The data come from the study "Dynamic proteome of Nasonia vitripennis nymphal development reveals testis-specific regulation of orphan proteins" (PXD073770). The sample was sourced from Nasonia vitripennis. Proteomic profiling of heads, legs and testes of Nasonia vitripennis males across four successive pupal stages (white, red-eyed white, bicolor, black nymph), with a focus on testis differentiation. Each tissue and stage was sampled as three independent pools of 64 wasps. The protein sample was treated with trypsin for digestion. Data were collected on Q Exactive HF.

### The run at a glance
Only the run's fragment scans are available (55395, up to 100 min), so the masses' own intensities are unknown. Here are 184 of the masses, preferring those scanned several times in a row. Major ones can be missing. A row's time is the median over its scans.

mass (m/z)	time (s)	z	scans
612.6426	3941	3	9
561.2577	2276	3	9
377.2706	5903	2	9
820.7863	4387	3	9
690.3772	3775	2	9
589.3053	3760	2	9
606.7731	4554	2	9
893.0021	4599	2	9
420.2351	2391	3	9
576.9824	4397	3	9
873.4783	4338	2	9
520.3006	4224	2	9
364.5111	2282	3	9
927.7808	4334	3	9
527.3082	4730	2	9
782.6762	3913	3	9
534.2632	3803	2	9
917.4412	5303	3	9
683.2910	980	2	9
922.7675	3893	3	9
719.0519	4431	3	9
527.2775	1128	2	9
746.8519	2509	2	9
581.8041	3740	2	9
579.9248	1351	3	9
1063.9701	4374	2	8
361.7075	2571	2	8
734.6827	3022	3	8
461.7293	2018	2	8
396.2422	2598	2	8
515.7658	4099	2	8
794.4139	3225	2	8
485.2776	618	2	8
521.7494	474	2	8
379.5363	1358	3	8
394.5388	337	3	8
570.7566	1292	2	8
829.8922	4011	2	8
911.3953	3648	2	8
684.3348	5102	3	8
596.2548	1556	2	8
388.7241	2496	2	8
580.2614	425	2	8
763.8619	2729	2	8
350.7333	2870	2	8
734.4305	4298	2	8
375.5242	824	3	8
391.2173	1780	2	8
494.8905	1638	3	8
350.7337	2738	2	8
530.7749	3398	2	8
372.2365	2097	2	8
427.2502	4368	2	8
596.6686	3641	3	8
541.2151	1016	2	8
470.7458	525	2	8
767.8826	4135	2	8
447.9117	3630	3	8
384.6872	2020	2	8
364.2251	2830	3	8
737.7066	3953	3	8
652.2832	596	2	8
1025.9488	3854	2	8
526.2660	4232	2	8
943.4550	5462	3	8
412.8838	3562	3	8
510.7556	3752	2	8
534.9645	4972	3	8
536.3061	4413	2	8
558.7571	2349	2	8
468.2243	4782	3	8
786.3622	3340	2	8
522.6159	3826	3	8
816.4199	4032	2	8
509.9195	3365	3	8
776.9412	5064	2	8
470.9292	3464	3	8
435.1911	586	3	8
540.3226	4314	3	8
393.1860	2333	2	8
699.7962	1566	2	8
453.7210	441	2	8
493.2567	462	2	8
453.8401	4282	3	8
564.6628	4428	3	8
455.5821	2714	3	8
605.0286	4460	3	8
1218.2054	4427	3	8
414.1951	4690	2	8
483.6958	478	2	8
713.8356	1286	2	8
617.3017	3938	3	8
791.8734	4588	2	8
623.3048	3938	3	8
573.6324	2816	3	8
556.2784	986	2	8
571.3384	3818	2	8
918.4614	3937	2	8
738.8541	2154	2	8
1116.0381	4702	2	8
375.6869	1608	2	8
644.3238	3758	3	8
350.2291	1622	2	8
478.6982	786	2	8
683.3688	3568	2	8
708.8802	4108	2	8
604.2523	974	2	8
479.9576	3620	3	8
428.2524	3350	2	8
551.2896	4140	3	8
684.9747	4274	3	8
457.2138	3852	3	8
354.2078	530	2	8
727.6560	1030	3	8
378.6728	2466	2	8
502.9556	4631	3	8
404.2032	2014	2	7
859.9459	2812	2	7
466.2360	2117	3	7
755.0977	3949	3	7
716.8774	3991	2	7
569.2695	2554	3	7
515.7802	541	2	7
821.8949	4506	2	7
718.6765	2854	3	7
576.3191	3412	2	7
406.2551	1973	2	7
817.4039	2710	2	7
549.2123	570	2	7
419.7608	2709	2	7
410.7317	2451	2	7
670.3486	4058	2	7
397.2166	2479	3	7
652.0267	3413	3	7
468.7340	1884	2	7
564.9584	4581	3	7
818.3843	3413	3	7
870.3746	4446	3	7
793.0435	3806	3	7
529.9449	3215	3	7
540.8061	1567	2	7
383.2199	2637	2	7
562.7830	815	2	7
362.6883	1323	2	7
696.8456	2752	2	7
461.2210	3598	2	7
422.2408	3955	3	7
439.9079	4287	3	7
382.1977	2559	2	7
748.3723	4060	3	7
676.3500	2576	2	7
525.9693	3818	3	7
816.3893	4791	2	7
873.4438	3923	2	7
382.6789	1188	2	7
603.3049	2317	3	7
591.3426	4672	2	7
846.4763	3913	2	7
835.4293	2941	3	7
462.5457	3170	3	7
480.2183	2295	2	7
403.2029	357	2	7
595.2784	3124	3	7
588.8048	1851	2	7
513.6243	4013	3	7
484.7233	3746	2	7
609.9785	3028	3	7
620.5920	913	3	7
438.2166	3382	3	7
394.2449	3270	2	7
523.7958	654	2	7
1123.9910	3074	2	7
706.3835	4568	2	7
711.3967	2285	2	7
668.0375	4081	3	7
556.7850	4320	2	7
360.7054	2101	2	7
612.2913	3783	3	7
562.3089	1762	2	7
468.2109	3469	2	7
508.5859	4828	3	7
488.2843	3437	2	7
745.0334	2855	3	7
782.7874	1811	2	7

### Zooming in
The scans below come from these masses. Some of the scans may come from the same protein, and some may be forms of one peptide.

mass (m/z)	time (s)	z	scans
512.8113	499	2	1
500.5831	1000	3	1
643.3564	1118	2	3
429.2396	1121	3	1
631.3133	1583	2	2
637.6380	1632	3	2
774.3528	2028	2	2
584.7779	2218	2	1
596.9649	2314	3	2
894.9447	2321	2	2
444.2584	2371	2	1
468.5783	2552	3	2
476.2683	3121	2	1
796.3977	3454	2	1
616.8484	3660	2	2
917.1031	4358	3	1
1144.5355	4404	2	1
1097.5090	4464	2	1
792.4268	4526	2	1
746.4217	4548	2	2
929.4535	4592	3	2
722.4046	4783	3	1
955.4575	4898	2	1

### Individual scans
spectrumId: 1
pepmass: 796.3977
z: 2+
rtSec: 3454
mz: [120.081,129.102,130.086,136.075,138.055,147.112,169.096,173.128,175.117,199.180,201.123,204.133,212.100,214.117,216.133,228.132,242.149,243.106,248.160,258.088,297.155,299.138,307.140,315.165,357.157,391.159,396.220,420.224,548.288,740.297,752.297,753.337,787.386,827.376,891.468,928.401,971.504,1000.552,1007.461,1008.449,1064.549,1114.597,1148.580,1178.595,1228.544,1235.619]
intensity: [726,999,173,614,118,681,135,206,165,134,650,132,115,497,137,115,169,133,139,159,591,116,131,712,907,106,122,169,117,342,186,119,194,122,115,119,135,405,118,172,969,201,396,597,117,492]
Possible identities: {"C(+57.02)PVSGSLETIQC(+57.02)LK": "99%"}
Peaks accounted for: y1-H2O 129.102, b3 357.157, y1 147.112, y11 1235.619, y10 1148.580, p-H2O^2 787.386, y1-NH3 130.086, y3 420.224, b2 258.088, y4 548.288, y7 891.468

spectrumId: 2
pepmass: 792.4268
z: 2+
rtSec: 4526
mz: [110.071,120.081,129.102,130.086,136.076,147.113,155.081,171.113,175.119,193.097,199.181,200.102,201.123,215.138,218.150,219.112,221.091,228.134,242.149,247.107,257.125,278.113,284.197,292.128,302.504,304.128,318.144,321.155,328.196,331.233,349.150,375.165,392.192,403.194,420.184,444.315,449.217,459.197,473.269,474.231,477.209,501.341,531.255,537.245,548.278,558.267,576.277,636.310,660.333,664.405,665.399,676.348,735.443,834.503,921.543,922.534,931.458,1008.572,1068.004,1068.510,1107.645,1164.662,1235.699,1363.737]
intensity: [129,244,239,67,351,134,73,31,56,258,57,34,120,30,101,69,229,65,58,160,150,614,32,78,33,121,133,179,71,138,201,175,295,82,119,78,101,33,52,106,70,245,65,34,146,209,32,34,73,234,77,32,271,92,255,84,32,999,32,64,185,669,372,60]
Possible identities: {"GYGAAGVSSVAYGLLAK": "99%"}
Peaks accounted for: y10 1008.572, y12 1164.662, b3 278.113, y13 1235.699, immonium Y 136.076, a5 392.192, y7 735.443, a2 193.097, y9 921.543, y5 501.341, y1-H2O 129.102, y6 664.405, b2 221.091, b7-H2O 558.267, b4 349.150, y11 1107.645, a4 321.155, int GAAG 257.125, a7 548.278, y3 331.233, y1 147.113, y2-NH3 201.123, b5 420.184, a6 449.217, y2 218.150, y8 834.503, int YGA 292.128, y4 444.315, b6 477.209, y1-NH3 130.086, int AGV 228.134, y15 1363.737, int GAA 200.102, b6-H2O 459.197, b7 576.277, int GLL 284.197, int VA 171.113

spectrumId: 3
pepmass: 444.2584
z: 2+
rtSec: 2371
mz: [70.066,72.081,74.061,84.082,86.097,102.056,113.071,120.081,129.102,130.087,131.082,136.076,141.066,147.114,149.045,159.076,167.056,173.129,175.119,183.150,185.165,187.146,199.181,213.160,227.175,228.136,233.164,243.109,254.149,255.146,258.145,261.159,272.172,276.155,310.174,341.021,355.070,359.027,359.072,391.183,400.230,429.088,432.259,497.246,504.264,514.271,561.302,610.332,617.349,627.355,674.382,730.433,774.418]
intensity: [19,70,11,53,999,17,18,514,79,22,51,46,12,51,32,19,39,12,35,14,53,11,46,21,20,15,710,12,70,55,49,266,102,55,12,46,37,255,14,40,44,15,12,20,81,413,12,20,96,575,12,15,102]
Possible identities: {"LFINQPR": "99%"}
Peaks accounted for: immonium L/I 86.097, a2 233.164, y5 627.355, immonium F 120.081, y4 514.271, b2 261.159, y2 272.172, y6 774.418, y2-NH3 255.146, y3 400.230, y1 175.119, y4-NH3 497.246, y5-NH3 610.332, immonium P 70.066, int IN 228.136, int NQ 243.109

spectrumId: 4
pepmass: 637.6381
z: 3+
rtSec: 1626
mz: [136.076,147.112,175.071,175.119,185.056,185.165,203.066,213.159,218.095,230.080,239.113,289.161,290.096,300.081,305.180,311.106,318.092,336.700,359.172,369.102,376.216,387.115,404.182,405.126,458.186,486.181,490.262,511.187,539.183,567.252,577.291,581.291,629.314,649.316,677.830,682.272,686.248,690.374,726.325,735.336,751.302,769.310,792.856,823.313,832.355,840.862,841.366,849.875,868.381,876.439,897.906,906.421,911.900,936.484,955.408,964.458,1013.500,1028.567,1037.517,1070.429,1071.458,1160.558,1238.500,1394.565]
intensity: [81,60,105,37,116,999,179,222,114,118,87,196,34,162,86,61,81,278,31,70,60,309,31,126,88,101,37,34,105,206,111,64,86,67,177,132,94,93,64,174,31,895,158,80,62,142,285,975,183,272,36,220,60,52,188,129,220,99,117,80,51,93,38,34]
Possible identities: {"VINDDGHFHGELSNAGTK": "99%"}
Peaks accounted for: a2 185.165, y16^2 849.875, y16-NH3^2 841.366, y9 876.439, b2 213.159, y10 1013.500, y17^2 906.421, y13^2 677.830, y14^2 735.336, y15^2 792.856, y16-H2O^2 840.862, y6 577.291, y7 690.374, y11 1160.558, int INDD 458.186, y3 305.180, y12^2 649.316, y14-H2O^2 726.325, y1 147.112, y4 376.216, y5 490.262, y17-NH3^2 897.906
Likely co-fragmented peptide: DSDSVSDYDGGR, 2+, precursor 636.75. Ions: y1 175.119, b2 203.066, y3 289.161, b3 318.092, b4 405.126, y5 567.252, y6 682.272, y7 769.310, y8 868.381, y9 955.408, y10 1070.429

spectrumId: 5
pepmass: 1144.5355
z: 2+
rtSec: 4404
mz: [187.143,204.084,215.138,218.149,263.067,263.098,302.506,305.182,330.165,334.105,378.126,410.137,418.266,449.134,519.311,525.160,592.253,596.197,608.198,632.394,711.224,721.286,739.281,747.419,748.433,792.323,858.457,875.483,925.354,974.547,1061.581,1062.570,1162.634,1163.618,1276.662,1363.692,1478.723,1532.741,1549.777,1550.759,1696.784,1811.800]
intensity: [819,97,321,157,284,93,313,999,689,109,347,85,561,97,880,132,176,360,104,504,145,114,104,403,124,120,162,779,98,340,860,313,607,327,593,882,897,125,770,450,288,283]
Possible identities: {"TIDFDM(+15.99)ADSNTSVQDLTLSAK": "99%"}
Peaks accounted for: y3 305.182, y14 1478.723, y13 1363.692, y5 519.311, y10 1061.581, a2 187.143, y8 875.483, y15 1549.777, b3 330.165, y11 1162.634, y12 1276.662, y4 418.266, y6 632.394, y7 747.419, int DFD 378.126, y9 974.547, b2 215.138, y16 1696.784, int DM(+15.99) 263.067, y17 1811.800, b5 592.253, y8-NH3 858.457, y2 218.149, int DFDM(+15.99) 525.160, y15-NH3 1532.741, b7-H2O 792.323, b6-H2O 721.286, int DM(+15.99)A 334.105, b6 739.281, b8 925.354, int DM(+15.99)AD 449.134, int FDM(+15.99) 410.137

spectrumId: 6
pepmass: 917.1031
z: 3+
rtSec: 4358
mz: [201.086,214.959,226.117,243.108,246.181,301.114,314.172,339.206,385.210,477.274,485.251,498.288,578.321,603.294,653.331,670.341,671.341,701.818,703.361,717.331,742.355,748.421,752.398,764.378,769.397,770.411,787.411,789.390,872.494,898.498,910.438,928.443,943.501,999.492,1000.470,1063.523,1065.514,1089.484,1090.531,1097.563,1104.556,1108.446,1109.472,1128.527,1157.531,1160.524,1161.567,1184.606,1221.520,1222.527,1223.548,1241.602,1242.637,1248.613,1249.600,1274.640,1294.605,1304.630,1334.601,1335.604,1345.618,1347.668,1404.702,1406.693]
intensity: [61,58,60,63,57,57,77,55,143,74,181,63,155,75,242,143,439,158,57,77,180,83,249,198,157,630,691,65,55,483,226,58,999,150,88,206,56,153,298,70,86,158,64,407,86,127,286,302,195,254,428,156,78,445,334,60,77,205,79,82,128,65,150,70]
Possible identities: {"VDVDKC(+57.02)AETAAGQGVSAM(+15.99)PTFIFYR": "90%"}
Peaks accounted for: y7 943.501, y10 1248.613, y10-CH4SO 1184.606, y8 1090.531, y9 1161.567, y3 485.251, b15-H2O^2 742.355, b14^2 701.818, int PTFIFY 769.397, b10 1089.484, y12 1404.702, b13 1345.618, b11 1160.524, b6 717.331, b3 314.172, y11 1347.668, int GQG 243.108
Likely co-fragmented peptide: AYHEQLSVAEITNAC(+57.02)FEPANQMVK, 3+, precursor 917.43. Ions: y2 246.181, y7 787.411, b9 999.492, y9 1063.523, b10 1128.527, y10 1223.548

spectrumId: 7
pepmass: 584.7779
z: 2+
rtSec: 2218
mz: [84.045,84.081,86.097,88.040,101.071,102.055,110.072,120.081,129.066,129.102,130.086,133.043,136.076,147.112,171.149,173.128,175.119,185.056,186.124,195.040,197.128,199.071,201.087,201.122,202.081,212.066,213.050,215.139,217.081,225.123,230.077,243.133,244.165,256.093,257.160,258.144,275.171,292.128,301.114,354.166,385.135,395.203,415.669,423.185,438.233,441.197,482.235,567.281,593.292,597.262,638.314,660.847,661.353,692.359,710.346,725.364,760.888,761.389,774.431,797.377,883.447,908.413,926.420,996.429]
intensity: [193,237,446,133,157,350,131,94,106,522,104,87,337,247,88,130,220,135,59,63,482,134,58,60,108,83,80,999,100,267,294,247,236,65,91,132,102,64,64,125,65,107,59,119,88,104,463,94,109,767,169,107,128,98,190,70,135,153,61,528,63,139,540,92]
Possible identities: {"EIESIDSGYR": "99%"}
Peaks accounted for: a2 215.139, y5 597.262, y8 926.420, y7 797.377, y4 482.235, immonium L/I 86.097, a1 102.055, immonium Y 136.076, b2-H2O 225.123, b2 243.133, y1 175.119, immonium E-H2O 84.045, y6 710.346, y8-H2O 908.413, int ES-H2O 199.071, immonium D 88.040, int SI-CO 173.128, b3-H2O 354.166, y3 395.203, b4-H2O 441.197, int ES 217.081, int SI 201.122

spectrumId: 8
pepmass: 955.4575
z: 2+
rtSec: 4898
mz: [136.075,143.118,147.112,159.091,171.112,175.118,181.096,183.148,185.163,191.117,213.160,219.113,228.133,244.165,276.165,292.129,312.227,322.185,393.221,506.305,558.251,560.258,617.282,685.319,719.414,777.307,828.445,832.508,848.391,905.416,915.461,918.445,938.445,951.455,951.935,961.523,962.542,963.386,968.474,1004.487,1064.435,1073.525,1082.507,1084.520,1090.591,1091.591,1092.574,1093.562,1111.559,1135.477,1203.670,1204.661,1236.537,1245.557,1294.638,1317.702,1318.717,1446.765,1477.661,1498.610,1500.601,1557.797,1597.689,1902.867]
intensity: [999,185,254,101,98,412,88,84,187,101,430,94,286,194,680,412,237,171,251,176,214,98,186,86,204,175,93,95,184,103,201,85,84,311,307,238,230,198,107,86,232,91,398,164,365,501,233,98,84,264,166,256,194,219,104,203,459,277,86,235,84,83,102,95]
Possible identities: {"LVVVDFTATWC(+57.02)GPC(+57.02)QR as its M+1 isotope": "99%"}
Peaks accounted for: b2 213.160, y1 175.118, y9 1135.477, b3 312.227, y12 1498.610, y8 1064.435, y7 963.386, y10 1236.537, a2 185.163, y5 617.282, y6 777.307, y13 1597.689, immonium W 159.091, y4 560.258

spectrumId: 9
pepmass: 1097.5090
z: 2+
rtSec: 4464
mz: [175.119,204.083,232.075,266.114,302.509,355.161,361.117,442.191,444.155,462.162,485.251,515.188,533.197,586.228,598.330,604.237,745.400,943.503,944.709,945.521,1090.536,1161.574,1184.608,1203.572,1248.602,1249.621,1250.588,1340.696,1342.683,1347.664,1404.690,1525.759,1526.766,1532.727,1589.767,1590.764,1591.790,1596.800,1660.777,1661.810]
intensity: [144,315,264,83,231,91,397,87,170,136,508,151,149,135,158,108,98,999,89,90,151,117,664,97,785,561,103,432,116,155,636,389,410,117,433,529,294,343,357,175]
Possible identities: {"C(+57.02)AETAAGQGVSAM(+15.99)PTFIFYR as its M+1 isotope": "95%"}
Peaks accounted for: y7 943.503, y10 1248.602, y10-CH4SO 1184.608, y12 1404.690, y14+i 1590.764, y3 485.251, y14 1589.767, y12-CH4SO 1340.696, b3 361.117, y15-CH4SO 1596.800, a2 204.083, b2 232.075, b4-H2O 444.155, y4 598.330, y11 1347.664, y8 1090.536, b5-H2O 515.188, b5 533.197, y1 175.119, b4 462.162, b6-H2O 586.228, y13 1532.727, y9 1161.574, b6 604.237, y5 745.400

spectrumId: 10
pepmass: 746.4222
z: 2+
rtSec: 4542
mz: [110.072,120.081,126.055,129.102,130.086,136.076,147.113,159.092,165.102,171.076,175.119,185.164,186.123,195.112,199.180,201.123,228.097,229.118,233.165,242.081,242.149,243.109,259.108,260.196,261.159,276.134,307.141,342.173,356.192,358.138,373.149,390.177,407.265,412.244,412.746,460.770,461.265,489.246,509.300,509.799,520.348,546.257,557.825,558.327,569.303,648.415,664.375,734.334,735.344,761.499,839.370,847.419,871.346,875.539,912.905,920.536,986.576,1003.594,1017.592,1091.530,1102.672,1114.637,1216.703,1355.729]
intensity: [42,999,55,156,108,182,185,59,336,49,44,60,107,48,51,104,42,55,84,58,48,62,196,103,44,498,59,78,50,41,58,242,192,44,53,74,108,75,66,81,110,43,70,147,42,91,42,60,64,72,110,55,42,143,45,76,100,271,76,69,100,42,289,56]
Possible identities: {"FQNVQNLQIFIK": "99%"}
Peaks accounted for: immonium F 120.081, b2 276.134, y10 1216.703, y8 1003.594, b3 390.177, b2-NH3 259.108, y3 407.265, y1 147.113, y1-H2O 129.102, y7 875.539, y4 520.348, y1-NH3 130.086, y2 260.196, y8-NH3 986.576, y9 1102.672, y5 648.415, int IF-CO 233.165, b4 489.246, y6 761.499, int QN 243.109, b3-NH3 373.149, int QNL 356.192, int LQ 242.149, int IF 261.159, y11-NH3^2 664.375

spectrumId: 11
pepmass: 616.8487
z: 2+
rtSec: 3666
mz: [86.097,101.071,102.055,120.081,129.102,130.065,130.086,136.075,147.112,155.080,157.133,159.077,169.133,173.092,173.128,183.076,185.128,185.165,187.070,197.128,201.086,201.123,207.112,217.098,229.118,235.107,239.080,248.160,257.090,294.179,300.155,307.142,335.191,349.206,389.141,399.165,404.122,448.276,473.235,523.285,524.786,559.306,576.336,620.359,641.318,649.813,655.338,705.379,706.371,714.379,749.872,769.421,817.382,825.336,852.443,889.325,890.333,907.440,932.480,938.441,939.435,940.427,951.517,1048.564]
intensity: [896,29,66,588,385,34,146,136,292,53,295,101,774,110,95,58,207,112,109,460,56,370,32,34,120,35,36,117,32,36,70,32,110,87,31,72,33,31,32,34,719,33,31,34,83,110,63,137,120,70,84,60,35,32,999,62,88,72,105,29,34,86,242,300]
Possible identities: {"IAPVFEQLSTK": "99%"}
Peaks accounted for: y7 852.443, immonium L/I 86.097, int PV-CO 169.133, y9^2 524.786, immonium F 120.081, int PV 197.128, y1-H2O 129.102, int LS 201.123, y9 1048.564, a2 157.133, y1 147.112, y8 951.517, b2 185.128, y1-NH3 130.086, y6 705.379, y2 248.160, y3 335.191, int LS-CO 173.128, int PVFEQL 714.379, immonium E 102.055, y5-NH3 559.306, int PVFE 473.235, y5 576.336, y4 448.276, immonium Q 101.071

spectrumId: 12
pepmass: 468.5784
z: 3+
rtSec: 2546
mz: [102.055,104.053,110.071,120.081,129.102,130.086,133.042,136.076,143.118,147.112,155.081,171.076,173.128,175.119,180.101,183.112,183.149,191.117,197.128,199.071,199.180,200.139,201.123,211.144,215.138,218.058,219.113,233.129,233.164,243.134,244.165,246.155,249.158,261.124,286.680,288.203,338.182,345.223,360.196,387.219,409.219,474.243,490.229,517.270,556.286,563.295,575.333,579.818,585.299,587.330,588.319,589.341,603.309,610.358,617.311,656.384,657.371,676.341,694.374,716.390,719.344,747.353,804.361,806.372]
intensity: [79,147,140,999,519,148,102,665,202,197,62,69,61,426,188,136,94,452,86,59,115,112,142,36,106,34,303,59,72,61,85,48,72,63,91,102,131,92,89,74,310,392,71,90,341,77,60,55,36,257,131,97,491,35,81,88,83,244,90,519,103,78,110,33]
Possible identities: {"GLKGPFGC(+57.02)LNNAR": "99%"}
Peaks accounted for: immonium F 120.081, y1 175.119, y4 474.243, y5 587.330, a2 143.118, immonium C(cam) 133.042, y3 360.196, b7 657.371, y11^2 617.311, y6 747.353, y2 246.155

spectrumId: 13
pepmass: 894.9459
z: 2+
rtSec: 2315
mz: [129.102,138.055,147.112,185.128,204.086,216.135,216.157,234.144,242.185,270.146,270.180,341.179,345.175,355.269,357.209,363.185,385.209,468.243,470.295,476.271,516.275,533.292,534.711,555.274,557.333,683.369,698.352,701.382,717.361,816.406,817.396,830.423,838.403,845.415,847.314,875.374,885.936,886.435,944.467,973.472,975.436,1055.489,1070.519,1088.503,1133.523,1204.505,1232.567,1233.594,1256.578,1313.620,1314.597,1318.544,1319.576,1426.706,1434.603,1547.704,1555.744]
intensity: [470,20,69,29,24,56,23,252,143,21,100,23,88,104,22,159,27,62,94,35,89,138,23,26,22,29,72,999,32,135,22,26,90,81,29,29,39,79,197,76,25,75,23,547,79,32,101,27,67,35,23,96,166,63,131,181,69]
Possible identities: {"IKLDSC(+57.02)QGADPAGLESK": "99%"}
Peaks accounted for: y7 701.382, b10 1088.503, y1-H2O 129.102, y2 234.144, y10 944.467, y15 1547.704, y13 1319.576, y3 363.185, b2 242.185, y5 533.292, y8 816.406, y14 1434.603, b3 355.269, y12 1232.567, b4 470.295, y16^2 838.403, y5-NH3 516.275, y3-H2O 345.175, b7 845.415, p-NH3^2 886.435, b9 973.472, y11-NH3 1055.489, y1 147.112, b15 1555.744, b12 1256.578, b14 1426.706, int PAGLE 468.243, y2-H2O 216.135, p-H2O^2 885.936, b13 1313.620, y4 476.271, b6 717.361, y7-H2O 683.369, int PAGLES 555.274, b5 557.333

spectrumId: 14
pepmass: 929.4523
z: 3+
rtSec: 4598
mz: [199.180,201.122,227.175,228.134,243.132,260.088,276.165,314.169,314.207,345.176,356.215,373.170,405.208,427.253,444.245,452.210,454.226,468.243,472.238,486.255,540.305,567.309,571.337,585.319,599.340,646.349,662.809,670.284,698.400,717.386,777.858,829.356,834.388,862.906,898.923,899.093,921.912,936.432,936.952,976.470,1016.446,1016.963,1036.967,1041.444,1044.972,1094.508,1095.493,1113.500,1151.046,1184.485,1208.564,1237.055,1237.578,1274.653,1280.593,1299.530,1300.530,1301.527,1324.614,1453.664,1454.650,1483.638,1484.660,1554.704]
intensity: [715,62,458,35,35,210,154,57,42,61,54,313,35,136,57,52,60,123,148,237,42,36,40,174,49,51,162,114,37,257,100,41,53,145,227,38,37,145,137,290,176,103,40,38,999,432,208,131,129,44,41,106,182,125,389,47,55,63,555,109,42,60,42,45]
Possible identities: {"LISGDLVGC(+57.02)FGLTEPNHGSDAGALETR": "99%"}
Peaks accounted for: y20^2 1044.972, a2 199.180, y13 1324.614, b2 227.175, y21^2 1094.508, y25^2 1280.593, int ISGD 373.170, y10 976.470, y7 717.386, b5 486.255, int SGD 260.088, y19^2 1016.446, y13^2 662.809, y2 276.165, y17^2 862.906, y18^2 936.432, y22^2 1151.046, b5-H2O 468.243, y14 1453.664, y24^2 1237.055, y15^2 777.858, int IS 201.122, int ALE 314.169, y16^2 834.388, y6 646.349, b6 599.340, y15 1554.704, b3 314.207, y23^2 1208.564, b7 698.400, int LE 243.132, y3 405.208

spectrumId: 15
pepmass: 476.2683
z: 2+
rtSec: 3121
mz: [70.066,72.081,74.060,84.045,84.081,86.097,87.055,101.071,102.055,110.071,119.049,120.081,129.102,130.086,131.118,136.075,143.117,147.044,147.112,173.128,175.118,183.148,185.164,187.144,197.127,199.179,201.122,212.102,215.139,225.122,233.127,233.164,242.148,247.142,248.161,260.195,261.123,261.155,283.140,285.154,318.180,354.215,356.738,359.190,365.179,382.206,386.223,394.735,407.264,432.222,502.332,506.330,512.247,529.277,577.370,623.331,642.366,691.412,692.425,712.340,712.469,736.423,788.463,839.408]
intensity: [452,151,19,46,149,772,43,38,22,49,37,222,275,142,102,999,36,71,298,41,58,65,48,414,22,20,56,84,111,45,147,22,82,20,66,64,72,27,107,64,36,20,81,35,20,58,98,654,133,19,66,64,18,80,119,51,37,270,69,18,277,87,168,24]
Possible identities: {"YPNAVFLK": "99%"}
Peaks accounted for: immonium Y 136.075, immonium L/I 86.097, y7^2 394.735, immonium P 70.066, y1 147.112, y1-H2O 129.102, y6 691.412, immonium F 120.081, y7 788.463, immonium V 72.081, immonium K-NH3 84.081, a2 233.127, y1-NH3 130.086, y3 407.264, y5 577.370, int PNA 283.140, y7-NH3^2 386.223, int PN 212.102, int PNAVF 529.277, b2 261.123, int NAV 285.154, y4 506.330, y2 260.195, int PNAV 382.206, immonium N 87.055, int AVF 318.180, int VF 247.142, int NAVF 432.222

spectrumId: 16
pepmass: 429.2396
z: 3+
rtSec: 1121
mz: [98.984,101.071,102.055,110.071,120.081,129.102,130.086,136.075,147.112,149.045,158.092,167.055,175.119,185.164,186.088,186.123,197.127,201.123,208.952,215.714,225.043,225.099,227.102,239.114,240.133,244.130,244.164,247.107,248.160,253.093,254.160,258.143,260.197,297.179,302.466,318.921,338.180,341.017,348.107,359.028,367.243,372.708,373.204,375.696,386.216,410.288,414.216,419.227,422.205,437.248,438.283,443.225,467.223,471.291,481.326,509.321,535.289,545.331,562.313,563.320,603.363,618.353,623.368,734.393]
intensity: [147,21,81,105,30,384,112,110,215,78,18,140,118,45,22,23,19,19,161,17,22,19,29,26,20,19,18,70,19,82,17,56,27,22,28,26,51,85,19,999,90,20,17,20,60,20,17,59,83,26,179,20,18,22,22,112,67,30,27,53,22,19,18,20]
Possible identities: {"RPLAANQLM(+15.99)QK": "99%"}
Peaks accounted for: y1-H2O 129.102, y1 147.112, b4 438.283, b3-H2O^2 175.119, y1-NH3 130.086, b5 509.321, b3 367.243, y3 422.205, y4 535.289, y2-NH3 258.143, y4-CH4SO 471.291, a5 481.326, immonium Q 101.071, a4 410.288, b7-NH3 734.393, b2 254.160

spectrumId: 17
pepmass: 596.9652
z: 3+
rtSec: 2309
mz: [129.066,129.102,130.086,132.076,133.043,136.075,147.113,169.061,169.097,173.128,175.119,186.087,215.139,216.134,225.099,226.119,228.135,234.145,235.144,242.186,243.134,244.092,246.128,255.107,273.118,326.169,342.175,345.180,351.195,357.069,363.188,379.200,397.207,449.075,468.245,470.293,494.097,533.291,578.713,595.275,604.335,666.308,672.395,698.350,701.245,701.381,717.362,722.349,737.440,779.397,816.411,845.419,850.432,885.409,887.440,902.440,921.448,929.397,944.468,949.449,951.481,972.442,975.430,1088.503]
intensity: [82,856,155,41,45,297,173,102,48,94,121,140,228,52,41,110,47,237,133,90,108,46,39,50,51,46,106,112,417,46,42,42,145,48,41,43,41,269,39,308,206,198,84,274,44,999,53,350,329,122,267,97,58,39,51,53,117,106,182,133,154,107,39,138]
The same neutral mass as scan 13, in a different charge state and at about the same time. Recurring here: that scan's b10, y1, y2, y3, y5, y7, y8 and y10.
Possible identities: {"IKLDSC(+57.02)QGADPAGLESK": "99%"}
Peaks accounted for: y7 701.381, y1-H2O 129.102, y7^2 351.195, y5 533.291, y8 816.411, y2 234.145, y6 604.335, y10 944.468, y1 147.113, y1-NH3 130.086, b10 1088.503, y3-H2O 345.180, int PAG 226.119, b7 845.419, b2 242.186, b6 717.362, b8 902.440, y2-H2O 216.134, y9 887.440, int GAD 244.092, immonium C(cam) 133.043, b4 470.293, y3 363.188, int PAGLE 468.245, b8-NH3 885.409

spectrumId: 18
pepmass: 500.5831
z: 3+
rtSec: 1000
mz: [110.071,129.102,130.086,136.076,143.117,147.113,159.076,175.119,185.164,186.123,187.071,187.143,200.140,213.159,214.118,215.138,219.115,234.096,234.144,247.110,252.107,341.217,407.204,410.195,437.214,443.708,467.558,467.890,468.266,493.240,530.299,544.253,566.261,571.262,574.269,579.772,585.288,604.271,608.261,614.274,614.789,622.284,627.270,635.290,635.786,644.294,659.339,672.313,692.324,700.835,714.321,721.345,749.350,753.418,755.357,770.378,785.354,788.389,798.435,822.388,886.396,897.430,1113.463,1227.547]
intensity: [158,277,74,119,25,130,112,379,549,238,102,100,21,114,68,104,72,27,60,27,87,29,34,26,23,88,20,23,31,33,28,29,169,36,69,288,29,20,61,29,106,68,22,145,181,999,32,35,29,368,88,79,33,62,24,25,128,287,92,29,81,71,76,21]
Possible identities: {"VIEANRNEHFDR": "99%"}
Peaks accounted for: y10^2 644.294, a2 185.164, y1 175.119, y11^2 700.835, y9^2 579.772, y10-NH3^2 635.786, immonium H 110.071, y10-H2O^2 635.290, b2 213.159, y4 574.269, y9-NH3^2 571.262, y11-NH3^2 692.324, y8^2 544.253, y3 437.214, y11^3+i 467.890, y11^3 467.558

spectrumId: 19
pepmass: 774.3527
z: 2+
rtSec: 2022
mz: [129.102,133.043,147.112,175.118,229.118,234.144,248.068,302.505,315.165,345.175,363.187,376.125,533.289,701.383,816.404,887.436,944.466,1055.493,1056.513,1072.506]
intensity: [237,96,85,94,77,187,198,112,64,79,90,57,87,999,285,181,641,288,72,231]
Relative to scan 17, this peptide measures about 241.18 Da lighter. The peaks in common include that scan's y1, y2, y3, y5, y7, y8, y9 and y10.
Possible identities: {"LDSC(+57.02)QGADPAGLESK": "99%"}
Peaks accounted for: y7 701.383, y10 944.466, y11-NH3 1055.493, y8 816.404, y1-H2O 129.102, y11 1072.506, int SC(+57.02) 248.068, y2 234.144, y9 887.436, immonium C(cam) 133.043, y3 363.187, y5 533.289, y1 147.112, y3-H2O 345.175, b2 229.118, int SC(+57.02)Q 376.125

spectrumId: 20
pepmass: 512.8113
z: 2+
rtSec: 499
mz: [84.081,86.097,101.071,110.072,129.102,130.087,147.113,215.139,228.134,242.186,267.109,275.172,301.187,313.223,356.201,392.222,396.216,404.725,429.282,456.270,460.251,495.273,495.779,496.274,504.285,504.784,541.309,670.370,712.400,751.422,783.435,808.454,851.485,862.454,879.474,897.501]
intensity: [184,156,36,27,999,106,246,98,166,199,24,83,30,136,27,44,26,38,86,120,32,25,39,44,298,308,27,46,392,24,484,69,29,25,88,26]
Possible identities: {"IKAPADKGPK": "99%"}
Peaks accounted for: y1-H2O 129.102, y8 783.435, y7 712.400, y1 147.113, b2 242.186, immonium K-NH3 84.081, immonium L/I 86.097, b3 313.223, y9^2 456.270, y1-NH3 130.087, y4 429.282, y8^2 392.222, y3 301.187

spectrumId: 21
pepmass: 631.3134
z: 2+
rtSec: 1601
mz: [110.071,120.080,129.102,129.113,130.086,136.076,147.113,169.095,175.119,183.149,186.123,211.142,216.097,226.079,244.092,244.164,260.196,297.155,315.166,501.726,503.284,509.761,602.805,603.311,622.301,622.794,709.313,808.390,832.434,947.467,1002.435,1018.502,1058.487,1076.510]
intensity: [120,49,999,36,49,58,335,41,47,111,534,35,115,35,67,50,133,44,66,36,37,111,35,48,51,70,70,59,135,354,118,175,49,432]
Possible identities: {"GKEDSLENEIK": "90%"}
Peaks accounted for: y1-H2O 129.102, b2 186.123, y9 1076.510, y8 947.467, y1 147.113, y7 832.434, y2 260.196, b9 1002.435, int EN-CO 216.097, int EN 244.092, b3 315.166, y1-NH3 130.086, y10^2+i 603.311, b3-H2O 297.155, b2-NH3 169.095, y4 503.284, b9^2 501.726, y10^2 602.805

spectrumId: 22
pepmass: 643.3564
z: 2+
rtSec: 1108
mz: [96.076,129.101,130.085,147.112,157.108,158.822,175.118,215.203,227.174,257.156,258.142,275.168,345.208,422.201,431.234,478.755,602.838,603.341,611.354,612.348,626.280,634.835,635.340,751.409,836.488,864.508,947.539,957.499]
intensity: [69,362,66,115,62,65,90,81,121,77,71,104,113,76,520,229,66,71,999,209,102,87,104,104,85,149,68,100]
Possible identities: {"RPLAANQLM(+15.99)QK": "90%"}
Peaks accounted for: y1-H2O 129.101, b8 864.508, y1 147.112, y2 275.168, p-NH3^2+i 635.340, b7 751.409, p-NH3^2 634.835, y2-H2O 257.156, y3 422.201, y2-NH3 258.142, y1-NH3 130.085

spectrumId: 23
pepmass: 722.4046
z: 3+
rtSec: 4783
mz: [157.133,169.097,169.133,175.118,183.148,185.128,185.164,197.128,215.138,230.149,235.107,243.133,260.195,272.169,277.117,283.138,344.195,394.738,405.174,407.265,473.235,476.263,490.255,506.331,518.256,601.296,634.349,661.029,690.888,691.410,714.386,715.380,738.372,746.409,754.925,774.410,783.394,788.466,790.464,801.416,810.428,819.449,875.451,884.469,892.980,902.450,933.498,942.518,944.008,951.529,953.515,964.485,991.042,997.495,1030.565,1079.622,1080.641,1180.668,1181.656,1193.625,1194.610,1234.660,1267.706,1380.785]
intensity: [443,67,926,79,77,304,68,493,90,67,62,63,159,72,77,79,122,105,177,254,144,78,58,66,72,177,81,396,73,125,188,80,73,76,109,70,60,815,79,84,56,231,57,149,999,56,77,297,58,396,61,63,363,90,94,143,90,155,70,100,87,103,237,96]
Against scan 11, the neutral mass is about 932.51 Da heavier. The peaks in common include that scan's b2. Moved by the same mass, divided by the ion's charge: that scan's y1 to 1079.622 (y9 here), y2 to 1180.668 (y10 here), y3 to 1267.706 (y11 here), y4 to 1380.785 (y12 here), y9^2 to 991.042 (y17^2 here).
Possible identities: {"IAPVFEQLSTKYPNAVFLK": "99%"}
Peaks accounted for: y15^2 892.980, int PV-CO 169.133, y7 788.466, int PV 197.128, a2 157.133, y17^3 661.029, y8 951.529, y17^2 991.042, b2 185.128, y16^2 942.518, y3 407.265, y11 1267.706, y14^2 819.449, int PVFEQ 601.296, int FEQ 405.174, y2 260.195, y10 1180.668, y15-NH3^2 884.469, int PVFE 473.235, y9 1079.622, y6 691.410, int PVF 344.195, y13^2 754.925, y7^2 394.738, y12 1380.785, y11^2 634.349, int PNA 283.138, y8^2 476.263, y16-H2O^2 933.498, int FE 277.117, y13-NH3^2 746.409, y12^2 690.888, int FEQL 518.256, int TK 230.149, int AP 169.097, y4 506.331, b17^2 953.515

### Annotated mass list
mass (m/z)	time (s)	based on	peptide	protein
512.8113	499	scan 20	IKAPADKGPK	Thioredoxin-like protein 1 (A0A7M7LK12)
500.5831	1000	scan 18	VIEANRNEHFDR	glutaryl-CoA dehydrogenase (ETF) (A0A7M7QK43)
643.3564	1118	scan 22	RPLAANQLM(+15.99)QK	glutaryl-CoA dehydrogenase (ETF) (A0A7M7QK43)
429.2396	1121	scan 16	RPLAANQLM(+15.99)QK	glutaryl-CoA dehydrogenase (ETF) (A0A7M7QK43)
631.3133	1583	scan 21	GKEDSLENEIK	Calcium/calmodulin-dependent protein kinase type 1 (A0A7M7HEF1)
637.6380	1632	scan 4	VINDDGHFHGELSNAGTK	Thioredoxin-like protein 1 (A0A7M7LK12)
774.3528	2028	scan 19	LDSC(+57.02)QGADPAGLESK	Thioredoxin-like protein 1 (A0A7M7LK12)
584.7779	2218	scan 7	EIESIDSGYR	glutaryl-CoA dehydrogenase (ETF) (A0A7M7QK43)
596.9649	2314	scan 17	IKLDSC(+57.02)QGADPAGLESK	Thioredoxin-like protein 1 (A0A7M7LK12)
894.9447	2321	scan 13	IKLDSC(+57.02)QGADPAGLESK	Thioredoxin-like protein 1 (A0A7M7LK12)
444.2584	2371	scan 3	LFINQPR	Thioredoxin-like protein 1 (A0A7M7LK12)
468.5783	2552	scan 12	GLKGPFGC(+57.02)LNNAR	glutaryl-CoA dehydrogenase (ETF) (A0A7M7QK43)
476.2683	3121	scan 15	YPNAVFLK	Thioredoxin-like protein 1 (A0A7M7LK12)
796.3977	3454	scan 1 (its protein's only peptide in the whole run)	C(+57.02)PVSGSLETIQC(+57.02)LK	Carboxylic ester hydrolase (A0A7M7M1Z1) (rests on one peptide)
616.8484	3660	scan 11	IAPVFEQLSTK	Thioredoxin-like protein 1 (A0A7M7LK12)
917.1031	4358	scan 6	VDVDKC(+57.02)AETAAGQGVSAM(+15.99)PTFIFYR	Thioredoxin-like protein 1 (A0A7M7LK12)
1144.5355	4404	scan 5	TIDFDM(+15.99)ADSNTSVQDLTLSAK	Thioredoxin-like protein 1 (A0A7M7LK12)
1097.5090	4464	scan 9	C(+57.02)AETAAGQGVSAM(+15.99)PTFIFYR as its M+1 isotope	Thioredoxin-like protein 1 (A0A7M7LK12)
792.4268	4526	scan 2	GYGAAGVSSVAYGLLAK	glutaryl-CoA dehydrogenase (ETF) (A0A7M7QK43)
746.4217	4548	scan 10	FQNVQNLQIFIK	Thioredoxin-like protein 1 (A0A7M7LK12)
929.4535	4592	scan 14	LISGDLVGC(+57.02)FGLTEPNHGSDAGALETR	glutaryl-CoA dehydrogenase (ETF) (A0A7M7QK43)
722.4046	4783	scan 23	IAPVFEQLSTKYPNAVFLK	Thioredoxin-like protein 1 (A0A7M7LK12)
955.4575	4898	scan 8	LVVVDFTATWC(+57.02)GPC(+57.02)QR as its M+1 isotope	Thioredoxin-like protein 1 (A0A7M7LK12)

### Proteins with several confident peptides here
- Scans 2, 7, 12, 14, 16, 18 and 22: 6 peptides of glutaryl-CoA dehydrogenase (ETF) (A0A7M7QK43). These scans cover residues 73-84, 102-128, 158-184, 274-286 and 316-326 of its 428 residues.
- Scans 3, 4, 5, 6, 8, 9, 10, 11, 13, 15, 17, 19, 20 and 23: 13 peptides of Thioredoxin-like protein 1 (100114636, A0A7M7LK12). These scans cover residues 6-83, 86-102, 181-190, 194-221 and 236-247 of its 287 residues.